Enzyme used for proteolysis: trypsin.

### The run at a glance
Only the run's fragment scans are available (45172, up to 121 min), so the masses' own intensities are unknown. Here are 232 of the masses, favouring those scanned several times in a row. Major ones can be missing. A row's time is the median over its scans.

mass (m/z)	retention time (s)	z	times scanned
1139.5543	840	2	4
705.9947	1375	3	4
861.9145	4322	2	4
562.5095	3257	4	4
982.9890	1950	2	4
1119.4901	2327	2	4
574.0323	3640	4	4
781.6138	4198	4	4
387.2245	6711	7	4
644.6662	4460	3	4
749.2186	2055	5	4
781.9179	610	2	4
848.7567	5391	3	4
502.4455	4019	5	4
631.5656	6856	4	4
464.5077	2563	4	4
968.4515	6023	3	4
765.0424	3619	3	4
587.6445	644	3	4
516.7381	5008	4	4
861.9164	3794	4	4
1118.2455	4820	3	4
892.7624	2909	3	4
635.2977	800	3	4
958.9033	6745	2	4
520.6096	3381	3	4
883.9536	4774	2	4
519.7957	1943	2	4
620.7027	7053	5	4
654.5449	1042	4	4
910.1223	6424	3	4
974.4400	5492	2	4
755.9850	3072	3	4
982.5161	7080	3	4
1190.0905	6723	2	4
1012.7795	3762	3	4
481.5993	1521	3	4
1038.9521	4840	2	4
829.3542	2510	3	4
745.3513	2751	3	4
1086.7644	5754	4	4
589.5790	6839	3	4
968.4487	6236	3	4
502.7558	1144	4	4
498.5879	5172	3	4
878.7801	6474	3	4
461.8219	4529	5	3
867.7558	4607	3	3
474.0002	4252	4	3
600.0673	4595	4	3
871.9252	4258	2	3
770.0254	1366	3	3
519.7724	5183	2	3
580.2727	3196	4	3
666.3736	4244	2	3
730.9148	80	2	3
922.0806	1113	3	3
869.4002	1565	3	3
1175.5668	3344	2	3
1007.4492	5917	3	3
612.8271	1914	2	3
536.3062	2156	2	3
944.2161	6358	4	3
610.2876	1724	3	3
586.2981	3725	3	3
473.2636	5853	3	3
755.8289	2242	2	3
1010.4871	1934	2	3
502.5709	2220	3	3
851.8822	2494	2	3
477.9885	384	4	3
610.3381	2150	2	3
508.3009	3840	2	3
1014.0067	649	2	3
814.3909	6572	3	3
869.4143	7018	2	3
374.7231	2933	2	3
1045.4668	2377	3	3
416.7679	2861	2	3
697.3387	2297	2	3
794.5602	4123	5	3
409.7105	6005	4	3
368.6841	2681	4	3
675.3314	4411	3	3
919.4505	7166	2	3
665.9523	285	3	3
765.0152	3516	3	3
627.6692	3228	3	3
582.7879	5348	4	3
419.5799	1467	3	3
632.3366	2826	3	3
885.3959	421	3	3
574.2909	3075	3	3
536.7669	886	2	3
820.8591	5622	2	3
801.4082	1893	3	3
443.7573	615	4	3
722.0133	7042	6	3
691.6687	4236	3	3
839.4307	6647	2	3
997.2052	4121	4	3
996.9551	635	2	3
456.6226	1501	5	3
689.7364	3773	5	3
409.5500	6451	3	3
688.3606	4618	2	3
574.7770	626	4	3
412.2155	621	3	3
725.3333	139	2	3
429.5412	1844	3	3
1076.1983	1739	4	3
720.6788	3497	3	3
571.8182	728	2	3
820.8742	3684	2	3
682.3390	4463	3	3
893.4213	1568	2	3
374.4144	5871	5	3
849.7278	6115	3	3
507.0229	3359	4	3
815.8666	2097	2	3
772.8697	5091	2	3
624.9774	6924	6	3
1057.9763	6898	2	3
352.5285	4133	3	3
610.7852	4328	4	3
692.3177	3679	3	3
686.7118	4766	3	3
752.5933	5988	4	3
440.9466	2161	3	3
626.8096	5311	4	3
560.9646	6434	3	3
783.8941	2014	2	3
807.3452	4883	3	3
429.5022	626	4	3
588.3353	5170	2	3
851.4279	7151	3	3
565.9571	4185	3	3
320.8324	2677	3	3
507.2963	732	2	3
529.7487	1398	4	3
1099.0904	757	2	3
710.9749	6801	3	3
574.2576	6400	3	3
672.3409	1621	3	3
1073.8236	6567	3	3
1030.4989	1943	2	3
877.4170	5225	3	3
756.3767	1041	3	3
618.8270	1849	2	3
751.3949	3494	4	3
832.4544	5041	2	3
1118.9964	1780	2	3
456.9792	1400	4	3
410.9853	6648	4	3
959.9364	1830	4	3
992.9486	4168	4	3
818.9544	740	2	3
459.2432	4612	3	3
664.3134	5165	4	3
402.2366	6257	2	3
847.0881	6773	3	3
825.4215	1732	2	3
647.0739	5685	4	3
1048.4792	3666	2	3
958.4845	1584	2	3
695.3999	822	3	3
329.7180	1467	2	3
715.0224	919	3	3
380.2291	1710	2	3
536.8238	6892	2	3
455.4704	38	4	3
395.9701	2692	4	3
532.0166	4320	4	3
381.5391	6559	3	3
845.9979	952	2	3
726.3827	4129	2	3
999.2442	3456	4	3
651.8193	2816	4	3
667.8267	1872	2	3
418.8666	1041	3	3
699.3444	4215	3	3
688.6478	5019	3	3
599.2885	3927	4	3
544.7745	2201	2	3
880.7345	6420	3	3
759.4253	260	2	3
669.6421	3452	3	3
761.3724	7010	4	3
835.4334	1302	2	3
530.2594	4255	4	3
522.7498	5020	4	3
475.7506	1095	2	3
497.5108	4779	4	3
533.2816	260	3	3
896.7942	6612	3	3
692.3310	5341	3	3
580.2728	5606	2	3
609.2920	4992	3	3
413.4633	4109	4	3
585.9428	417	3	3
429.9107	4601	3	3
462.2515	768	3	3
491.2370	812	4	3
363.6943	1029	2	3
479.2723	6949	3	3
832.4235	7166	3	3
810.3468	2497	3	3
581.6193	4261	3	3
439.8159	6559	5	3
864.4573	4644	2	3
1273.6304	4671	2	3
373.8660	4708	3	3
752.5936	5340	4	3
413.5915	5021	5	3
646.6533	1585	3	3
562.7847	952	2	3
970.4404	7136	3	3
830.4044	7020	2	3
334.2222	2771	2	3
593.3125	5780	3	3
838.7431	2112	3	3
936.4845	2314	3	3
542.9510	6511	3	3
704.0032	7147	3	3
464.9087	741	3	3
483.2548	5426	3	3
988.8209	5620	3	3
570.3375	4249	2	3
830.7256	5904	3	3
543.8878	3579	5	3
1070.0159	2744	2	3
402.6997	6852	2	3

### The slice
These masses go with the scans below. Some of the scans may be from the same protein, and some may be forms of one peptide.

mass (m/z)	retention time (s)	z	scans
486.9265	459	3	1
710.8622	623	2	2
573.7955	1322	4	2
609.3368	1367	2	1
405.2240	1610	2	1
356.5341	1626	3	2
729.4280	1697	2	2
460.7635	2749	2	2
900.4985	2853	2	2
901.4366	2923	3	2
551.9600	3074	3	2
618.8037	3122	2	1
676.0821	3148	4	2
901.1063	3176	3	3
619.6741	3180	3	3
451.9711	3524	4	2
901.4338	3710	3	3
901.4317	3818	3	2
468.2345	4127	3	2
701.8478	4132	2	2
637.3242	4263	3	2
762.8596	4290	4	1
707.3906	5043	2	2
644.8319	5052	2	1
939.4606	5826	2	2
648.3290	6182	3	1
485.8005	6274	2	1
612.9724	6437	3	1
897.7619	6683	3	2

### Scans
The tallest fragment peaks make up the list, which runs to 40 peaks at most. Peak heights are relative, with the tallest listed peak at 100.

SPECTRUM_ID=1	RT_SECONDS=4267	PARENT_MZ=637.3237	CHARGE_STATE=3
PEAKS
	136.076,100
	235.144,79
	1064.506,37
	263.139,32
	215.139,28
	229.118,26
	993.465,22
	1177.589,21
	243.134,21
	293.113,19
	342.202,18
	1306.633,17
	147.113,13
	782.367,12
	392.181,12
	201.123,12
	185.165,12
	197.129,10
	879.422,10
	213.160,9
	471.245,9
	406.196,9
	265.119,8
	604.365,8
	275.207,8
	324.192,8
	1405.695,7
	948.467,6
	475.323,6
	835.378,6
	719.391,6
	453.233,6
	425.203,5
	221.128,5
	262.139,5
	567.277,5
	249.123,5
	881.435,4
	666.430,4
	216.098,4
Proposed sequence: VYEIVEIANC[+57.0215]DESLKK, 99%
Protein: Ferrous iron transport protein A (HK440_04650, A0A2A6YTA2)
Peak identities: 136.08 is imm. Y, 147.11 is y1, 185.17 is internal-IV-CO, 201.12 is internal-SL, 213.16 is internal-IV, 215.14 is internal-EI-CO, 229.12 is internal-VE, 235.14 is a2, 243.13 is internal-EI, 263.14 is b2, 265.12 is internal-YE-CO, 275.21 is y2, 293.11 is internal-YE, 324.19 is internal-EIV-H2O, 342.20 is internal-EIV, 392.18 is b3, 406.20 is internal-YEI, 471.25 is internal-EIVE, 475.32 is y4, 604.37 is y5, 719.39 is y6, 879.42 is y7, 993.47 is y8, 1064.51 is y9, 1177.59 is y10, 1405.70 is y12

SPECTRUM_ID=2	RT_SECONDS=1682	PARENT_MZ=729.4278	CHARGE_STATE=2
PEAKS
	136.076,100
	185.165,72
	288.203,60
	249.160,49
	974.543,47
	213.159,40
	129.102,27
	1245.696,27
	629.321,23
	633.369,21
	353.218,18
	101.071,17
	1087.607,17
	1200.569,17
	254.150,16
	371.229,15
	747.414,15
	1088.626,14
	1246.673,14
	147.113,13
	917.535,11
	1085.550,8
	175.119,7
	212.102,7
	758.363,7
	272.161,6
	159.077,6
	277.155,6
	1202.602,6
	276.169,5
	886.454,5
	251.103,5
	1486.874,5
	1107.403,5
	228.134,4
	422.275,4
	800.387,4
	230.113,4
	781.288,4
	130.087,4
Proposed sequence: VLGTLGGINPNFKK, 99%
Protein: Cysteine--tRNA ligase (cysS, A0A7K1P206)
Peak identities: 129.10 is y1-H2O, 130.09 is y1-NH3, 147.11 is y1, 159.08 is internal-GT, 185.17 is a2, 212.10 is internal-NP, 213.16 is b2, 228.13 is internal-IN, 254.15 is internal-LGT-H2O, 272.16 is internal-LGT, 276.17 is internal-FK, 353.22 is b4-H2O, 371.23 is b4, 422.28 is y3, 633.37 is y5, 747.41 is y6, 974.54 is y9, 1245.70 is y12

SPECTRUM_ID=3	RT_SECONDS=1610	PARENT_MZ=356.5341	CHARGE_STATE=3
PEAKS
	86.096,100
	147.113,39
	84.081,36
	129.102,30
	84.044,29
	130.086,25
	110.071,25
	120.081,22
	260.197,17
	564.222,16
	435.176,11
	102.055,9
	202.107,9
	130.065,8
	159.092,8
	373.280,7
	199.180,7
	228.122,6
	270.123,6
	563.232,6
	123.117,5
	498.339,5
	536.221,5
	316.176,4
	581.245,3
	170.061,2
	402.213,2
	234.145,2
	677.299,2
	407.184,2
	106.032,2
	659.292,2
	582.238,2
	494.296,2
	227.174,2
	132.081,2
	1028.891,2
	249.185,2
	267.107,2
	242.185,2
Proposed sequence: EWHEILLK, 99%
Protein: Glycosyltransferase family 8 protein (HGK51_00740, A0ABD7CBJ1)
Peak identities: 84.04 is imm. E-H2O, 84.08 is imm. K-NH3, 86.10 is imm. L/I, 102.06 is a1, 110.07 is imm. H, 129.10 is y1-H2O, 130.09 is y1-NH3, 147.11 is y1, 159.09 is imm. W, 199.18 is internal-IL-CO, 227.17 is internal-IL, 242.19 is y2-H2O, 260.20 is y2, 267.11 is internal-HE, 373.28 is y3, 435.18 is b3-H2O, 564.22 is b4-H2O, 582.24 is b4, 677.30 is b5-H2O

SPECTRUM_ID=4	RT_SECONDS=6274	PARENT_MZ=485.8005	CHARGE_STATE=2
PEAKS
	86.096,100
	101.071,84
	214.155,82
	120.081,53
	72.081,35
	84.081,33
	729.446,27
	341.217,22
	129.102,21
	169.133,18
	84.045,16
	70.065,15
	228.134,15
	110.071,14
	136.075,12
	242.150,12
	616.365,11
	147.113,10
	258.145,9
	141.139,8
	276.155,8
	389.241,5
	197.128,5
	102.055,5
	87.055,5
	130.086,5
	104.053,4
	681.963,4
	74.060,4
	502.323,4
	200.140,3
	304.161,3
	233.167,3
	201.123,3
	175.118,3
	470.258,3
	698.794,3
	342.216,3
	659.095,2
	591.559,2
Proposed sequence: KIDPKLEK, 75%; alternatively PKIKDLEK, 15%; alternatively anything else, 10%
Another sequence also explains some of the peaks.
Protein: Lipoprotein (A0A3G1LXH5), if the peptide is right
Peak identities (first sequence): 70.07 is imm. P, 84.05 is imm. E-H2O, 84.08 is imm. K-NH3, 86.10 is imm. L/I, 102.06 is imm. E, 129.10 is y1-H2O, 130.09 is y1-NH3, 147.11 is y1, 258.15 is y2-H2O, 276.16 is y2, 389.24 is y3

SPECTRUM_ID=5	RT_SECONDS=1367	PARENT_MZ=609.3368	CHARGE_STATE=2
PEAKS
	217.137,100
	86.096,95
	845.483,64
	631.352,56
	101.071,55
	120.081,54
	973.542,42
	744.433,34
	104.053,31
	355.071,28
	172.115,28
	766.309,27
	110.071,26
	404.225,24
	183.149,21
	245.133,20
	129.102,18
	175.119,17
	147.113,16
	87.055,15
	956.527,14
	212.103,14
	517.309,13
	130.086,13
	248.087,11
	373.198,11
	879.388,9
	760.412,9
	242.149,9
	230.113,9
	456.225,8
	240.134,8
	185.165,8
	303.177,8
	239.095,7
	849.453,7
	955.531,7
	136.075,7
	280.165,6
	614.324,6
Proposed sequence: MLQTINLTQR, 99%
Protein: Probable ATP-binding protein YbiT (HK440_03320, A0AAE7AQJ0)
Peak identities: 86.10 is imm. L/I, 87.06 is imm. N, 101.07 is imm. Q, 104.05 is imm. M, 175.12 is y1, 212.10 is internal-QT-H2O, 217.14 is a2, 230.11 is internal-QT, 242.15 is internal-LQ, 245.13 is b2, 303.18 is y2, 404.23 is y3, 456.23 is b4-H2O, 517.31 is y4, 614.32 is y5-NH3, 631.35 is y5, 744.43 is y6, 845.48 is y7, 955.53 is y8-H2O, 973.54 is y8

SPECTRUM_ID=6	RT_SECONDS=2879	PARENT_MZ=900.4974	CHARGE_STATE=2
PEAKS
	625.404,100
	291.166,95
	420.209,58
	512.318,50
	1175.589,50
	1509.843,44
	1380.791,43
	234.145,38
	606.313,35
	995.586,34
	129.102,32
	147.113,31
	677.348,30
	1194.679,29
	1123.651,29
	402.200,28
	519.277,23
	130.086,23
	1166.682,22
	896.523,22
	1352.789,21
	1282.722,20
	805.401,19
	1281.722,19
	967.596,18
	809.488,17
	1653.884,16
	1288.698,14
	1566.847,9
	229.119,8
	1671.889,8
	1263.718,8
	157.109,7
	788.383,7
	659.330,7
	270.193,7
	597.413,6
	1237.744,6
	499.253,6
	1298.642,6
Proposed sequence: RIIEIPSSVQASVEGSK, 99%
Protein: Large ribosomal subunit protein uL6 (rplF, P56034)
Peak identities: 129.10 is y1-H2O, 130.09 is y1-NH3, 147.11 is y1, 229.12 is internal-VE, 234.15 is y2, 270.19 is b2, 291.17 is y3, 402.20 is y4-H2O, 420.21 is y4, 499.25 is internal-PSSVQ, 512.32 is b4, 519.28 is y5, 597.41 is a5, 606.31 is y6, 625.40 is b5, 659.33 is y7-H2O, 677.35 is y7, 788.38 is y8-NH3, 805.40 is y8, 809.49 is b7, 896.52 is b8, 967.60 is a9, 995.59 is b9, 1123.65 is b10, 1166.68 is a11, 1175.59 is y12, 1194.68 is b11, 1263.72 is b12-H2O, 1281.72 is b12, 1282.72 is b12 isotope, 1352.79 is a13, 1380.79 is b13, 1509.84 is b14, 1566.85 is b15, 1653.88 is b16

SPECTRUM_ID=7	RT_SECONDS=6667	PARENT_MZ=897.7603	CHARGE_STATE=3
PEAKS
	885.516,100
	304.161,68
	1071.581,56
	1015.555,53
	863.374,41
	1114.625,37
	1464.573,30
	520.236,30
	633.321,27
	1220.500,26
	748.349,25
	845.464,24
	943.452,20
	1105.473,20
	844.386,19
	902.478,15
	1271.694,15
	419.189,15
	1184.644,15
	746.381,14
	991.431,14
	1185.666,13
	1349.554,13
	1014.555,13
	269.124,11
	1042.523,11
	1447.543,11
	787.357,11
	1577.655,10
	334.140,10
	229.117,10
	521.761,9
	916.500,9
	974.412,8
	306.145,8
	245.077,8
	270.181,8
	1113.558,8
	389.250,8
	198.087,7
Proposed sequence: [+57.0215]-AVEGGKFVGLVIDEDNQDDLTDER, 55%; alternatively AVE[+57.0215]GGKFVGLVIDEDNQDDLTDER, 10%; alternatively AVEGGK[+57.0215]FVGLVIDEDNQDDLTDER, 10%; alternatively anything else, 25%
The peaks do not settle the modification site.
Protein: Flavodoxin (fldA, Q9ZK53), if the peptide is right
Peak identities (first sequence): 229.12 is internal-VE, 245.08 is internal-DE, 270.18 is internal-VGL, 304.16 is y2, 419.19 is y3, 520.24 is y4, 633.32 is y5, 746.38 is b7, 748.35 is y6, 863.37 is y7, 902.48 is b9, 974.41 is y8-NH3, 991.43 is y8, 1015.56 is b10, 1105.47 is y9, 1114.63 is b11, 1220.50 is y10, 1349.55 is y11, 1447.54 is y12-NH3, 1464.57 is y12, 1577.66 is y13

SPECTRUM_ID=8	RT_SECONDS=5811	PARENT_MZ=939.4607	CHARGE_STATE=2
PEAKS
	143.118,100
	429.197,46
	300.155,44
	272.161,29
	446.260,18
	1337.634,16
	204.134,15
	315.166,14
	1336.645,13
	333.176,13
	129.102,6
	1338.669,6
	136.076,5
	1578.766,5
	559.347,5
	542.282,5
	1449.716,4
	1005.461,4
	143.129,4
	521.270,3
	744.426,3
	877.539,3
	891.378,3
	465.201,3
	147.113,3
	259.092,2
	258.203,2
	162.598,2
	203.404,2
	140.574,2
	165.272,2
Proposed sequence: unknown

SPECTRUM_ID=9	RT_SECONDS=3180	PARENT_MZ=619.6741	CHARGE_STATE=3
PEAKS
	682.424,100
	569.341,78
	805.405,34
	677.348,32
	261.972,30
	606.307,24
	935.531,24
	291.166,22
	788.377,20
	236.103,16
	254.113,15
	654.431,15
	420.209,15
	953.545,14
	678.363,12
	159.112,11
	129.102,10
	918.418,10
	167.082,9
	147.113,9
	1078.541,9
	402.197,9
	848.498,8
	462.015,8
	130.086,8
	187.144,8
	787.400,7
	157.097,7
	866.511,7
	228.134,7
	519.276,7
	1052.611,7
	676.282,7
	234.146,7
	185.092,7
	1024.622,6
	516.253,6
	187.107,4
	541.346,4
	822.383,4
Compared with scan 6, this peptide measures about 57.02 Da heavier. The peaks in common include that scan's y1, y2, y3, y4, y5, y6, y7 and y8. Moved by the same mass: that scan's b4 to 569.34, b5 to 682.42, b7 to 866.51, b8 to 953.55, b9 to 1052.61.
Proposed sequence: [+57.0215]-RIIEIPSSVQASVEGSK, 60%; alternatively RIIE[+57.0215]IPSSVQASVEGSK, 10%; alternatively anything else, 30%
The peaks do not settle the modification site.
Protein: Large ribosomal subunit protein uL6 (rplF, P56034), if the peptide is right
Peak identities (first sequence): 129.10 is y1-H2O, 130.09 is y1-NH3, 147.11 is y1, 157.10 is internal-PS-CO, 159.11 is internal-SV-CO, 167.08 is internal-PS-H2O, 185.09 is internal-PS, 187.11 is internal-SV, 228.13 is internal-VQ, 234.15 is y2, 291.17 is y3, 402.20 is y4-H2O, 420.21 is y4, 519.28 is y5, 541.35 is a4, 569.34 is b4, 606.31 is y6, 654.43 is a5, 677.35 is y7, 678.36 is y7 isotope, 682.42 is b5, 787.40 is y8-H2O, 788.38 is y8-NH3, 805.41 is y8, 848.50 is b7-H2O, 866.51 is b7, 935.53 is b8-H2O, 953.55 is b8, 1024.62 is a9, 1052.61 is b9, 1078.54 is y11

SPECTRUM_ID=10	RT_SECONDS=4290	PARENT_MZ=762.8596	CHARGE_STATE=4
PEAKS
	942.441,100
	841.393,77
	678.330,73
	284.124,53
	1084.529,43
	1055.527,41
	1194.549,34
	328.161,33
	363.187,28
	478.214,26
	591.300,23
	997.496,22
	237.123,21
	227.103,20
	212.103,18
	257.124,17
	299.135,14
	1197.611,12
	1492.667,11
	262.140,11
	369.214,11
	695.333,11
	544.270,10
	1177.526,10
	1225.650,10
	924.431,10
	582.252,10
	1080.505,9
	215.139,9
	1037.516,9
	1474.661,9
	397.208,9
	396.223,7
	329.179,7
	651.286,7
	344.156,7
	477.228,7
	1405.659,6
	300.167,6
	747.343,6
Proposed sequence: SLQNMTH[+57.0215]STQNPNSPEGLLTYSLDTDK, 20%; alternatively SLQNM[+57.0215]THSTQNPNSPEGLLTYSLDTDK, 10%; alternatively anything else, 70%
The peaks do not settle the modification site.
Protein: Membrane protein (AA973_01115, A0A1A9H796), if the peptide is right
Peak identities (first sequence): 212.10 is internal-NP, 215.14 is internal-LT, 227.10 is internal-PE, 262.14 is y2, 284.12 is internal-PEG, 299.14 is internal-PNS, 329.18 is b3, 344.16 is internal-TQN, 363.19 is y3, 397.21 is internal-PEGL, 478.21 is y4, 582.25 is internal-PNSPEG, 591.30 is y5, 678.33 is y6, 841.39 is y7, 924.43 is y8-H2O, 942.44 is y8, 1037.52 is y9-H2O, 1055.53 is y9, 1492.67 is b13-H2O

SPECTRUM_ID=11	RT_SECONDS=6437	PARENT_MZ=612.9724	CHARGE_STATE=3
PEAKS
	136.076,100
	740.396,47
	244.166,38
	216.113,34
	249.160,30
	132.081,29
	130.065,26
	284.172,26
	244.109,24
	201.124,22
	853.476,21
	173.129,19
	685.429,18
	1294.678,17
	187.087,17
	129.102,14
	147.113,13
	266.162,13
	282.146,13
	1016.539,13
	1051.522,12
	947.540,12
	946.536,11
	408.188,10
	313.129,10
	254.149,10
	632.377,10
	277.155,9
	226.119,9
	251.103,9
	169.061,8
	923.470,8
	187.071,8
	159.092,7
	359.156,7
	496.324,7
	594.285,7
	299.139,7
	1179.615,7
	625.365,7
Proposed sequence: EGLGSVDYYIN[+0.9840]ELVHK, 99%
Protein: Superoxide dismutase [Fe] (sodB, P43312)
Peak identities: 129.10 is y1-H2O, 136.08 is imm. Y, 147.11 is y1, 169.06 is b2-H2O, 187.07 is b2, 249.16 is internal-YI-CO, 266.16 is y2-H2O, 277.16 is internal-YI, 282.15 is b3-H2O, 284.17 is y2, 359.16 is internal-GSVD, 496.32 is y4, 625.37 is y5, 740.40 is y6, 853.48 is y7, 1016.54 is y8, 1179.62 is y9

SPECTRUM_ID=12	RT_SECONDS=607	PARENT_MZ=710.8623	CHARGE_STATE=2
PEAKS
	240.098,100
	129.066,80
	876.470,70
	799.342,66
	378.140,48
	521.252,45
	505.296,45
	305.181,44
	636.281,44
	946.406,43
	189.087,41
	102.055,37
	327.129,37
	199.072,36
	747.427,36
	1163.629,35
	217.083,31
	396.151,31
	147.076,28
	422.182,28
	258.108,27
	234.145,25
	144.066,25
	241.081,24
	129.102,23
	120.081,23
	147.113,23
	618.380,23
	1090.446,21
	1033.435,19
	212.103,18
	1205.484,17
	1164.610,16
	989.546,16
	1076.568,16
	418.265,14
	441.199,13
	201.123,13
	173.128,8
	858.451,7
Proposed sequence: EQSSIEEISIASK, 99%
Protein: Peptide chain release factor 1 (prfA, P55998)
Peak identities: 102.06 is a1, 129.10 is y1-H2O, 147.11 is y1, 173.13 is internal-SI-CO, 201.12 is internal-SI, 234.15 is y2, 240.10 is b2-H2O, 241.08 is b2-NH3, 258.11 is b2, 305.18 is y3, 327.13 is b3-H2O, 418.27 is y4, 505.30 is y5, 618.38 is y6, 747.43 is y7, 858.45 is y8-H2O, 876.47 is y8, 989.55 is y9

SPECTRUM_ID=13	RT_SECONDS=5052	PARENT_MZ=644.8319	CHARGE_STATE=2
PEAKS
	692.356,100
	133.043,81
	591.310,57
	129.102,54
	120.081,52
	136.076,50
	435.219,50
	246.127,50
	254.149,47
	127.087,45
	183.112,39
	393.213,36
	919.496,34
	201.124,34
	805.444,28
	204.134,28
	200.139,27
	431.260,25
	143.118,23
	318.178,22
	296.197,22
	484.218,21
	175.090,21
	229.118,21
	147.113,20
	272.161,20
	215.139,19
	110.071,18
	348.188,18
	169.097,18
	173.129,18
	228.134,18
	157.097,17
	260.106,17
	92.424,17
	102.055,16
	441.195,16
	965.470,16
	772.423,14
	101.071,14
Proposed sequence: [-17.0265]-QLVC[+57.0215]ITGVSGSGK, 99%
Protein: UvrABC system protein A (uvrA, Q9ZLD6)
Peak identities: 101.07 is imm. Q, 129.10 is y1-H2O, 133.04 is imm. C(cam), 147.11 is y1, 204.13 is y2, 254.15 is internal-ITG-H2O, 272.16 is internal-ITG, 296.20 is a3, 348.19 is y4, 435.22 is y5, 484.22 is b4, 591.31 is y7, 692.36 is y8, 805.44 is y9, 965.47 is y10

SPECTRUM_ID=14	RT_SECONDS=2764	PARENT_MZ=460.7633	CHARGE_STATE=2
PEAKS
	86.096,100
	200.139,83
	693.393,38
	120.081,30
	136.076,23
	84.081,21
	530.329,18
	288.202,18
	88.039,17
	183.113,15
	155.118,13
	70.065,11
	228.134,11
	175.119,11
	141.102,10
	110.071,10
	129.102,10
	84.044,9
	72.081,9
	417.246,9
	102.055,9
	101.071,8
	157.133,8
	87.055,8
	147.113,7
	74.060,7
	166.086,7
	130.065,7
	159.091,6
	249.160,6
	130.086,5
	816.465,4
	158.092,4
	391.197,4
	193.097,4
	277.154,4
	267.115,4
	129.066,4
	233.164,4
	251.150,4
Proposed sequence: NIYLELR, 99%
Protein: Peptide chain release factor 1 (prfA, P55998)
Peak identities: 84.04 is imm. E-H2O, 86.10 is imm. L/I, 87.06 is a1, 102.06 is imm. E, 136.08 is imm. Y, 158.09 is y1-NH3, 175.12 is y1, 200.14 is a2, 228.13 is b2, 249.16 is internal-IY-CO, 277.15 is internal-IY, 288.20 is y2, 391.20 is b3, 417.25 is y3, 530.33 is y4, 693.39 is y5

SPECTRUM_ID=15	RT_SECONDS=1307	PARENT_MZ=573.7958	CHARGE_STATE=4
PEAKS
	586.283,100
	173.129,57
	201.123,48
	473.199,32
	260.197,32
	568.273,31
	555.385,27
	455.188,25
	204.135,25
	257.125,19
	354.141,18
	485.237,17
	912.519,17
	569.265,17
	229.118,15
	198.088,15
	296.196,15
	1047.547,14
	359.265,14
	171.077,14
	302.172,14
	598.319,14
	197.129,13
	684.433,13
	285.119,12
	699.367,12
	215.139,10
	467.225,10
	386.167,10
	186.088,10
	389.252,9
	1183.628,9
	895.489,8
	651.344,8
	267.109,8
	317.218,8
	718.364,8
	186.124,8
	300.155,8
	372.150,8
Proposed sequence: no reliable match

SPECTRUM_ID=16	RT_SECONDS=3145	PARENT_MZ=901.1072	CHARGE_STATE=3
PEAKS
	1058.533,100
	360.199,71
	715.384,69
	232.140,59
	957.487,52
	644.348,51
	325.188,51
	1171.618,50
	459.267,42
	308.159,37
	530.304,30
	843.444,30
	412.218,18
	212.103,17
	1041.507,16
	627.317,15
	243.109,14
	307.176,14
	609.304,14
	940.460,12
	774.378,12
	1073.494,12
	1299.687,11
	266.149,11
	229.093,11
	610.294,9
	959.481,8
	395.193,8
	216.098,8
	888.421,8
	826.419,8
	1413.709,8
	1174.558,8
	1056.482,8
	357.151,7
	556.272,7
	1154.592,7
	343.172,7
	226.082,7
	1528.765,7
Proposed sequence: NPISGSAFNNATNNQLTNQANAVQGR, 99%
Protein: Adhesin (alpA, A0PAR4)
Peak identities: 212.10 is b2, 216.10 is internal-TN, 229.09 is internal-NN, 232.14 is y2, 243.11 is internal-NQ, 307.18 is b3-H2O, 308.16 is b3-NH3, 325.19 is b3, 343.17 is y3-NH3, 357.15 is internal-NNQ, 360.20 is y3, 395.19 is b4-NH3, 412.22 is b4, 459.27 is y4, 530.30 is y5, 556.27 is b6, 609.30 is b7-H2O, 644.35 is y6, 715.38 is y7, 774.38 is b8, 826.42 is y8-NH3, 843.44 is y8, 888.42 is b9, 940.46 is y9-NH3, 957.49 is y9, 1041.51 is y10-NH3, 1056.48 is b11-NH3, 1058.53 is y10, 1073.49 is b11, 1154.59 is y11-NH3, 1171.62 is y11, 1174.56 is b12, 1299.69 is y12, 1413.71 is y13

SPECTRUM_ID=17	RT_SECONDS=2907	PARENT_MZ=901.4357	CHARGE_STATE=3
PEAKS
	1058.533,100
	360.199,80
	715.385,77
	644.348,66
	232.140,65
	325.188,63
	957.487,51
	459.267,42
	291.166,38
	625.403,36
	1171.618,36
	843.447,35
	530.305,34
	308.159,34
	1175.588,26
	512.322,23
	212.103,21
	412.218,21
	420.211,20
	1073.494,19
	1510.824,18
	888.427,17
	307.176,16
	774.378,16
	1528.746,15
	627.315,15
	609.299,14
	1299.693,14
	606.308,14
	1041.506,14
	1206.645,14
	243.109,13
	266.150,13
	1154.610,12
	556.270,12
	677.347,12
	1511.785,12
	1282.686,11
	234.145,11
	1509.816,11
Proposed sequence: NPISGSAFNNATNN[+0.9840]QLTNQANAVQGR, 45%; alternatively NPISGSAFNNATN[+0.9840]NQLTNQANAVQGR, 45%
The peaks do not settle the modification site.
Protein: Adhesin (alpA, A0PAR4)
Peak identities (first sequence): 212.10 is b2, 232.14 is y2, 243.11 is internal-NQ, 307.18 is b3-H2O, 308.16 is b3-NH3, 325.19 is b3, 360.20 is y3, 412.22 is b4, 459.27 is y4, 530.31 is y5, 556.27 is b6, 609.30 is b7-H2O, 627.32 is b7, 644.35 is y6, 715.39 is y7, 774.38 is b8, 843.45 is y8, 888.43 is b9, 957.49 is y9, 1041.51 is y10-NH3, 1058.53 is y10, 1073.49 is b11, 1171.62 is y11, 1528.75 is y14

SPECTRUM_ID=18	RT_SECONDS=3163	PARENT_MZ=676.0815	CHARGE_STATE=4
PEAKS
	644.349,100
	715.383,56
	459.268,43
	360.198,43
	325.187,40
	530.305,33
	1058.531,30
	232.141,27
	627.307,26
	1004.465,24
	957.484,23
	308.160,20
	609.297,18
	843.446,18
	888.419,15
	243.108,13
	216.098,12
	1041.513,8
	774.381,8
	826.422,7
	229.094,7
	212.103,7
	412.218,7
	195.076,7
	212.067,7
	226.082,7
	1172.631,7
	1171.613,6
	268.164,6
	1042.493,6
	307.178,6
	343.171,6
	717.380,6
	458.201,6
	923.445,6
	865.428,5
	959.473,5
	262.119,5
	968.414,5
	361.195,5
The same neutral mass as scan 16, in a different charge state and at about the same time. The peaks in common include scan 16's y4, y5, y6, y7, y8, y9, y10 and y11.
Proposed sequence: NPISGSAFNNATNNQLTNQANAVQGR, 99%
Protein: Adhesin (alpA, A0PAR4)
Peak identities: 195.08 is b2-NH3, 212.10 is b2, 216.10 is internal-TN, 229.09 is internal-NN, 232.14 is y2, 243.11 is internal-NQ, 262.12 is internal-FN, 307.18 is b3-H2O, 308.16 is b3-NH3, 325.19 is b3, 343.17 is y3-NH3, 360.20 is y3, 361.20 is y3 isotope, 412.22 is b4, 458.20 is internal-TNNQ, 459.27 is y4, 530.31 is y5, 609.30 is b7-H2O, 627.31 is b7, 644.35 is y6, 715.38 is y7, 774.38 is b8, 826.42 is y8-NH3, 843.45 is y8, 888.42 is b9, 957.48 is y9, 1041.51 is y10-NH3, 1058.53 is y10, 1171.61 is y11, 1172.63 is y11 isotope

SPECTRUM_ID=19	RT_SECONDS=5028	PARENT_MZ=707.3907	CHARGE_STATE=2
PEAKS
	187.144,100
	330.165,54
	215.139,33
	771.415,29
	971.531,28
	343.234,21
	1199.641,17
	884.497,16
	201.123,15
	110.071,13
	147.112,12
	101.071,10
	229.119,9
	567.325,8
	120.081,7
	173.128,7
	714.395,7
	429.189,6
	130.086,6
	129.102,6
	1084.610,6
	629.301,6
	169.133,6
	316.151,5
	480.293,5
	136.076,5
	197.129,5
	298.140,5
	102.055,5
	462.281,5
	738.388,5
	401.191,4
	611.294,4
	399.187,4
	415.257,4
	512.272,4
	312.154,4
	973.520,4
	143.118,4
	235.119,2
Proposed sequence: TLDLSLGFSHPVK, 99%
Protein: Large ribosomal subunit protein uL6 (rplF, P56034)
Peak identities: 110.07 is imm. H, 120.08 is imm. F, 129.10 is y1-H2O, 130.09 is y1-NH3, 147.11 is y1, 173.13 is internal-LS-CO, 187.14 is a2, 197.13 is b2-H2O, 201.12 is internal-LS, 215.14 is b2, 229.12 is internal-LD, 235.12 is internal-HP, 298.14 is internal-DLS-H2O, 312.15 is b3-H2O, 316.15 is internal-DLS, 330.17 is b3, 343.23 is y3, 429.19 is internal-GFSH, 462.28 is y4-H2O, 480.29 is y4, 512.27 is b5-H2O, 567.33 is y5, 714.40 is y6, 771.42 is y7, 884.50 is y8, 971.53 is y9, 1084.61 is y10, 1199.64 is y11

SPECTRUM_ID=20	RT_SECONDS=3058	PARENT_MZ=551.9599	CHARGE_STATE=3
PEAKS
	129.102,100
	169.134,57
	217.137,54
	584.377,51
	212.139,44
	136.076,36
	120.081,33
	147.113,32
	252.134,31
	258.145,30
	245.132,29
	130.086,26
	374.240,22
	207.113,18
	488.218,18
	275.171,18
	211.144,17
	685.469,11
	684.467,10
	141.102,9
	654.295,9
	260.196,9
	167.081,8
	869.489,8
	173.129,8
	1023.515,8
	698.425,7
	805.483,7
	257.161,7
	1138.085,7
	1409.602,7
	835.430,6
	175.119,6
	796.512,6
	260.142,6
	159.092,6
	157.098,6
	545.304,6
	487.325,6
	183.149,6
Proposed sequence: LMENPSLGNNPLVQK, 99%
Protein: Methyl-accepting chemotaxis protein (EC547_07310, A0AB37UXN8)
Peak identities: 129.10 is y1-H2O, 130.09 is y1-NH3, 147.11 is y1, 217.14 is a2, 245.13 is b2, 257.16 is y2-H2O, 258.15 is y2-NH3, 275.17 is y2, 374.24 is y3, 487.33 is y4, 488.22 is b4, 584.38 is y5, 654.30 is b6-H2O, 698.43 is y6, 869.49 is y8

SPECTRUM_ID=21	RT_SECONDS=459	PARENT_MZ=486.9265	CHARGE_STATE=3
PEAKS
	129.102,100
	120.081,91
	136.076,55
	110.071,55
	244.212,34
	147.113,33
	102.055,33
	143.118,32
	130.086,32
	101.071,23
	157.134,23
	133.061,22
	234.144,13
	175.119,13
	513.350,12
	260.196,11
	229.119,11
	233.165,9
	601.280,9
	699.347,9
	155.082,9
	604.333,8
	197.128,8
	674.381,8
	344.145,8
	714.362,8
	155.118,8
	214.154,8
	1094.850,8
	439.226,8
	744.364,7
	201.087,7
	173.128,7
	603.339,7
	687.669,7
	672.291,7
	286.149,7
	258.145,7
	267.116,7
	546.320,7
Proposed sequence: unidentified

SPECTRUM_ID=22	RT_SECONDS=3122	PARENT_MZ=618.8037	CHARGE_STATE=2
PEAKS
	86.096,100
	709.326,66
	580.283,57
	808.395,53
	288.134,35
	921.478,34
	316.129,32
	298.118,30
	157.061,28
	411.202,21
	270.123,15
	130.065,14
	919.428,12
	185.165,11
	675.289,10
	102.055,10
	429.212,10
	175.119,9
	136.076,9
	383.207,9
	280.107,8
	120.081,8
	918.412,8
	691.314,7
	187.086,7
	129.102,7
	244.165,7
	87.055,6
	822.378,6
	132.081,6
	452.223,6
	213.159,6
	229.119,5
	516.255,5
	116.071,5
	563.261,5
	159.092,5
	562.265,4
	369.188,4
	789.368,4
Proposed sequence: EWLVEGANYR, 99%
Protein: Acriflavin resistance protein (B0X41_04870, A0AB36KC38)
Peak identities: 86.10 is imm. L/I, 87.06 is imm. N, 102.06 is a1, 136.08 is imm. Y, 159.09 is imm. W, 175.12 is y1, 185.17 is internal-LV-CO, 213.16 is internal-LV, 229.12 is internal-VE, 288.13 is a2, 298.12 is b2-H2O, 316.13 is b2, 411.20 is b3-H2O, 429.21 is b3, 452.22 is y3, 563.26 is y5-NH3, 580.28 is y5, 691.31 is y6-H2O, 709.33 is y6, 808.40 is y7, 921.48 is y8

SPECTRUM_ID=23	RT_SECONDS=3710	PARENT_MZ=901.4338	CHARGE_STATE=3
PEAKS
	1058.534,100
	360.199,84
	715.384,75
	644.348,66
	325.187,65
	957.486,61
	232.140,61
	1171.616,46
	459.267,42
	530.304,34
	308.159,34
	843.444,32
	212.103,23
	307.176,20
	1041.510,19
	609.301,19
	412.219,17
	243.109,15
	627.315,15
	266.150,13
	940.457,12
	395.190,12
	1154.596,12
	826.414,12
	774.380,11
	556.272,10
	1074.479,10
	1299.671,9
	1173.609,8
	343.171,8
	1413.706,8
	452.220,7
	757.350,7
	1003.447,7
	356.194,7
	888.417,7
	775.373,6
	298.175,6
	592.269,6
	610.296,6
Compared with scan 16, the neutral mass is about 0.98 Da heavier. Shared peaks include that scan's y5, y6, y7, y8, y9, y10, y11 and y12. Shifted by that mass: that scan's b11 to 1074.48.
Proposed sequence: NPISGSAFNN[+0.9840]ATNNQLTNQANAVQGR, 75%; alternatively NPISGSAFN[+0.9840]NATNNQLTNQANAVQGR, 20%
The peaks do not settle the modification site.
Protein: Adhesin (alpA, A0PAR4)
Peak identities (first sequence): 212.10 is b2, 232.14 is y2, 243.11 is internal-NQ, 298.18 is internal-PIS, 307.18 is b3-H2O, 308.16 is b3-NH3, 325.19 is b3, 343.17 is y3-NH3, 356.19 is internal-NQL, 360.20 is y3, 395.19 is b4-NH3, 412.22 is b4, 459.27 is y4, 530.30 is y5, 556.27 is b6, 609.30 is b7-H2O, 610.30 is b7-H2O isotope, 627.32 is b7, 644.35 is y6, 715.38 is y7, 757.35 is b8-NH3, 774.38 is b8, 775.37 is b8 isotope, 826.41 is y8-NH3, 843.44 is y8, 888.42 is b9, 940.46 is y9-NH3, 957.49 is y9, 1003.45 is b10, 1041.51 is y10-NH3, 1058.53 is y10, 1074.48 is b11, 1154.60 is y11-NH3, 1171.62 is y11, 1299.67 is y12

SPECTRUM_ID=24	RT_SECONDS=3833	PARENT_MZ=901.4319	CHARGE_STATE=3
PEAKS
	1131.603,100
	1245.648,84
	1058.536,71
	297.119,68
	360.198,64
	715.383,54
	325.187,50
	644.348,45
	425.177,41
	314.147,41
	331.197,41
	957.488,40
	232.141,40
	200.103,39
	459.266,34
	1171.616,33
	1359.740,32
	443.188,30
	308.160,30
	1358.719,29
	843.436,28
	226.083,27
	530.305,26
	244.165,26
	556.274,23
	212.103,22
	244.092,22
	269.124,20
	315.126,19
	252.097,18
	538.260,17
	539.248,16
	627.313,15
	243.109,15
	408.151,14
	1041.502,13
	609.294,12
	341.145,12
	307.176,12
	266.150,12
Proposed sequence: NPISGSAFNNATNN[+0.9840]QLTNQANAVQGR, 20%; alternatively NPISGSAFNNATN[+0.9840]NQLTNQANAVQGR, 20%; alternatively NPISGSAFN[+0.9840]NATNNQLTNQANAVQGR, 20%; alternatively NPISGSAFNN[+0.9840]ATNNQLTNQANAVQGR, 20%
The peaks do not settle the modification site.
Protein: Adhesin (alpA, A0PAR4)
Peak identities (first sequence): 200.10 is internal-QA, 212.10 is b2, 232.14 is y2, 243.11 is internal-NQ, 244.09 is internal-N[+0.9840]Q, 307.18 is b3-H2O, 308.16 is b3-NH3, 314.15 is internal-NQA, 325.19 is b3, 360.20 is y3, 459.27 is y4, 530.31 is y5, 538.26 is b6-H2O, 539.25 is b6-NH3, 556.27 is b6, 609.29 is b7-H2O, 627.31 is b7, 644.35 is y6, 715.38 is y7, 843.44 is y8, 957.49 is y9, 1041.50 is y10-NH3, 1058.54 is y10, 1171.62 is y11

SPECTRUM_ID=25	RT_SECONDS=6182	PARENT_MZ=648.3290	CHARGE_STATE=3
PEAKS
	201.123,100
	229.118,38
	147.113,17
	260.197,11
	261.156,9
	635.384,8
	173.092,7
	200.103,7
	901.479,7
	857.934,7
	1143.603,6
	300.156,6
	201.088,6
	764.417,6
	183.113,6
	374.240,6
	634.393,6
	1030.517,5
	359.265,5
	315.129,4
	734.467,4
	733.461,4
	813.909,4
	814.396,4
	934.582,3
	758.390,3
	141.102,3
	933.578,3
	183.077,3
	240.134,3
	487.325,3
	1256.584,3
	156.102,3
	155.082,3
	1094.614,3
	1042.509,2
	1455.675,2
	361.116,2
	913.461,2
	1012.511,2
Proposed sequence: DLAQDEKLEHEFEVIK, 99%
Protein: Valine--tRNA ligase (valS, P56000)
Peak identities: 147.11 is y1, 200.10 is internal-AQ, 201.12 is a2, 229.12 is b2, 260.20 is y2, 300.16 is b3, 315.13 is internal-AQD, 359.27 is y3, 758.39 is y12²⁺, 764.42 is y6, 813.91 is y13-NH3²⁺, 857.93 is y14²⁺, 901.48 is y7, 913.46 is b8, 1012.51 is y8-H2O, 1030.52 is y8, 1042.51 is b9, 1143.60 is y9, 1455.68 is b12

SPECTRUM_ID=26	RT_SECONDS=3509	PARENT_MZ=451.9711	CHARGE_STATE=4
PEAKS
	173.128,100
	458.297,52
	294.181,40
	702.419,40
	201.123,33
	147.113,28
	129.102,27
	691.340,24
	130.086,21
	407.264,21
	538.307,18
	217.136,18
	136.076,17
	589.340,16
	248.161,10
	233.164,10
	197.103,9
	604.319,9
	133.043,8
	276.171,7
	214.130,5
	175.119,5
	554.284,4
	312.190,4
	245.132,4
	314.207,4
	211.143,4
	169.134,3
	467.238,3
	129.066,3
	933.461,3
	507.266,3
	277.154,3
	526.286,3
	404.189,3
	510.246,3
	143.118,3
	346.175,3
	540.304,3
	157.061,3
Proposed sequence: GRPGWHIEC[+57.0215]SSMIFK, 99%
Protein: Cysteine--tRNA ligase (cysS, A0A7K1P206)
Peak identities: 129.10 is y1-H2O, 130.09 is y1-NH3, 133.04 is imm. C(cam), 147.11 is y1, 197.10 is b2-NH3, 214.13 is b2, 276.17 is y2-H2O, 277.15 is y2-NH3, 294.18 is y2, 346.18 is b6²⁺, 407.26 is y3, 467.24 is b8²⁺, 526.29 is a5, 538.31 is y4, 554.28 is b5, 691.34 is b6, 933.46 is b8

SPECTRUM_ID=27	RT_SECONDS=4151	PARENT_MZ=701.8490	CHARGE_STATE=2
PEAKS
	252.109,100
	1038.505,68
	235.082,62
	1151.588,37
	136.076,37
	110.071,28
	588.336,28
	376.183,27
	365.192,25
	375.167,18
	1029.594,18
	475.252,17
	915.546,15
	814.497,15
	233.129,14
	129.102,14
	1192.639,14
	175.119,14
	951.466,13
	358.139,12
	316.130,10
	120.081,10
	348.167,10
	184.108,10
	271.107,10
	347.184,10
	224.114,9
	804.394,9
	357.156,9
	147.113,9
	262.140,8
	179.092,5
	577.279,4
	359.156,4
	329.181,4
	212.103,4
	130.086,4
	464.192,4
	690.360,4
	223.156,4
Proposed sequence: NHLSFNLLC[+57.0215]ER, 99%
Protein: Uncharacterized protein (F7218_01725, A0A7K1NYV7)
Peak identities: 110.07 is imm. H, 120.08 is imm. F, 175.12 is y1, 224.11 is a2, 235.08 is b2-NH3, 252.11 is b2, 347.18 is b3-H2O, 348.17 is b3-NH3, 365.19 is b3, 464.19 is y3, 577.28 is y4, 690.36 is y5, 951.47 is y7, 1038.51 is y8, 1151.59 is y9

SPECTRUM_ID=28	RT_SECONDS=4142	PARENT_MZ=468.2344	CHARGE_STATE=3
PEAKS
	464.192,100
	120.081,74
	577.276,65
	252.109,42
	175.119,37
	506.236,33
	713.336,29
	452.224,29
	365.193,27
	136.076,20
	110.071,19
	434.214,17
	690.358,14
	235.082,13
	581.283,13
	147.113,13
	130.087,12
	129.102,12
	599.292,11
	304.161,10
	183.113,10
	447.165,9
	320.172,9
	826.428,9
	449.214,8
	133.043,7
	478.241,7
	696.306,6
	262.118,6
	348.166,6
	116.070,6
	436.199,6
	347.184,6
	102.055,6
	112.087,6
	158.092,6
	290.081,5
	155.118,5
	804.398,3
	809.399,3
The same neutral mass as scan 27, in a different charge state and at about the same time. The peaks in common include scan 27's b2, b3, y1, y3, y4 and y5.
Proposed sequence: NHLSFNLLC[+57.0215]ER, 99%
Protein: Uncharacterized protein (F7218_01725, A0A7K1NYV7)
Peak identities: 102.06 is imm. E, 110.07 is imm. H, 112.09 is imm. R-NH3, 120.08 is imm. F, 133.04 is imm. C(cam), 158.09 is y1-NH3, 175.12 is y1, 235.08 is b2-NH3, 252.11 is b2, 262.12 is internal-FN, 290.08 is internal-C[+57.0215]E, 304.16 is y2, 347.18 is b3-H2O, 348.17 is b3-NH3, 365.19 is b3, 434.21 is b4-H2O, 447.17 is y3-NH3, 452.22 is b4, 464.19 is y3, 577.28 is y4, 581.28 is b5-H2O, 599.29 is b5, 690.36 is y5, 696.31 is b6-NH3, 713.34 is b6, 804.40 is y6, 809.40 is b7-NH3, 826.43 is b7

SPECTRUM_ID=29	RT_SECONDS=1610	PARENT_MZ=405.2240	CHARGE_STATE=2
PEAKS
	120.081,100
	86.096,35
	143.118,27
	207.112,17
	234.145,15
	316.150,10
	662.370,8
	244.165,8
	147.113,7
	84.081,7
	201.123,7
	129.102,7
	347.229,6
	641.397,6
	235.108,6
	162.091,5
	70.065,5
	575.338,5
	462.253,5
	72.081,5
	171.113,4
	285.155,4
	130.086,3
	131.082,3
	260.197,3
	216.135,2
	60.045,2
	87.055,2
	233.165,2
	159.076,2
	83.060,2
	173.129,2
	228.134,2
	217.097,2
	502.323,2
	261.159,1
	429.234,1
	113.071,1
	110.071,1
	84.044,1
Proposed sequence: FSLDISK, 99%
Protein: UvrABC system protein A (uvrA, Q9ZLD6)
Peak identities: 60.05 is imm. S, 84.08 is imm. K-NH3, 86.10 is imm. L/I, 120.08 is imm. F, 129.10 is y1-H2O, 130.09 is y1-NH3, 147.11 is y1, 173.13 is internal-SL-CO, 201.12 is internal-SL, 207.11 is a2, 216.14 is y2-H2O, 217.10 is b2-H2O, 234.15 is y2, 235.11 is b2, 316.15 is internal-SLD, 347.23 is y3, 429.23 is internal-SLDI, 462.25 is y4, 575.34 is y5, 662.37 is y6

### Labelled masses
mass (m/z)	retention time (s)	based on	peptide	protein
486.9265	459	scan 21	unknown	-
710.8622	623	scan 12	EQSSIEEISIASK	prfA
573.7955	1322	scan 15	unknown	-
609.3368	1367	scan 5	MLQTINLTQR	Probable ATP-binding protein YbiT (A0AAE7AQJ0)
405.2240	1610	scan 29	FSLDISK	uvrA
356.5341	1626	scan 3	EWHEILLK	Glycosyltransferase family 8 protein (A0ABD7CBJ1)
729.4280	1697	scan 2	VLGTLGGINPNFKK	cysS
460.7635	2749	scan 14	NIYLELR	prfA
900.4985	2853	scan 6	RIIEIPSSVQASVEGSK	rplF
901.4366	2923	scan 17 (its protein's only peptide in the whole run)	NPISGSAFNNATNN[+0.9840]QLTNQANAVQGR (site uncertain)	alpA (rests on one peptide)
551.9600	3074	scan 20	LMENPSLGNNPLVQK	Methyl-accepting chemotaxis protein (A0AB37UXN8)
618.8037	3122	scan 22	EWLVEGANYR	Acriflavin resistance protein (A0AB36KC38)
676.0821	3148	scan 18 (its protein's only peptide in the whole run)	NPISGSAFNNATNNQLTNQANAVQGR	alpA (rests on one peptide)
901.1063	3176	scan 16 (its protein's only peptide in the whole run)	NPISGSAFNNATNNQLTNQANAVQGR	alpA (rests on one peptide)
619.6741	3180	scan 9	[+57.0215]-RIIEIPSSVQASVEGSK (uncertain)	rplF, if the peptide is right
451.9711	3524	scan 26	GRPGWHIEC[+57.0215]SSMIFK	cysS
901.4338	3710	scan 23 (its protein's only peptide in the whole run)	NPISGSAFNN[+0.9840]ATNNQLTNQANAVQGR (site uncertain)	alpA (rests on one peptide)
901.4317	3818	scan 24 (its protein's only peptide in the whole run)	NPISGSAFNNATNN[+0.9840]QLTNQANAVQGR (site uncertain)	alpA (rests on one peptide)
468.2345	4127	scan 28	NHLSFNLLC[+57.0215]ER	Uncharacterized protein (A0A7K1NYV7)
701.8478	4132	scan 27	NHLSFNLLC[+57.0215]ER	Uncharacterized protein (A0A7K1NYV7)
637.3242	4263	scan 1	VYEIVEIANC[+57.0215]DESLKK	Ferrous iron transport protein A (A0A2A6YTA2)
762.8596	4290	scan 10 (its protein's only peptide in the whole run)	SLQNMTH[+57.0215]STQNPNSPEGLLTYSLDTDK (only a guess)	Membrane protein (A0A1A9H796), if the peptide is right (rests on one peptide)
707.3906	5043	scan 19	TLDLSLGFSHPVK	rplF
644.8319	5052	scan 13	[-17.0265]-QLVC[+57.0215]ITGVSGSGK	uvrA
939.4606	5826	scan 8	unknown	-
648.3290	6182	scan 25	DLAQDEKLEHEFEVIK	valS
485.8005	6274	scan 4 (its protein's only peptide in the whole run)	KIDPKLEK (uncertain)	Lipoprotein (A0A3G1LXH5), if the peptide is right (rests on one peptide)
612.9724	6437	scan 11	EGLGSVDYYIN[+0.9840]ELVHK	sodB
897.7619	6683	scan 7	[+57.0215]-AVEGGKFVGLVIDEDNQDDLTDER (uncertain)	fldA, if the peptide is right

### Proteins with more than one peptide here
- Scans 2 and 26: 2 peptides of Cysteine--tRNA ligase (cysS, A0A7K1P206). These scans cover residues 199-213 and 329-342 of its 465 residues.
- Scans 6 and 19: 2 peptides of Large ribosomal subunit protein uL6 (rplF, P56034). These scans cover residues 7-23 and 102-114 of its 178 residues. Scan 9 may belong here too.
- Scans 12 and 14: 2 peptides of Peptide chain release factor 1 (prfA, P55998). These scans cover residues 40-52 and 109-115 of its 352 residues.
- Scans 13 and 29: 2 peptides of UvrABC system protein A (uvrA, Q9ZLD6). These scans cover residues 294-300 and 631-643 of its 941 residues.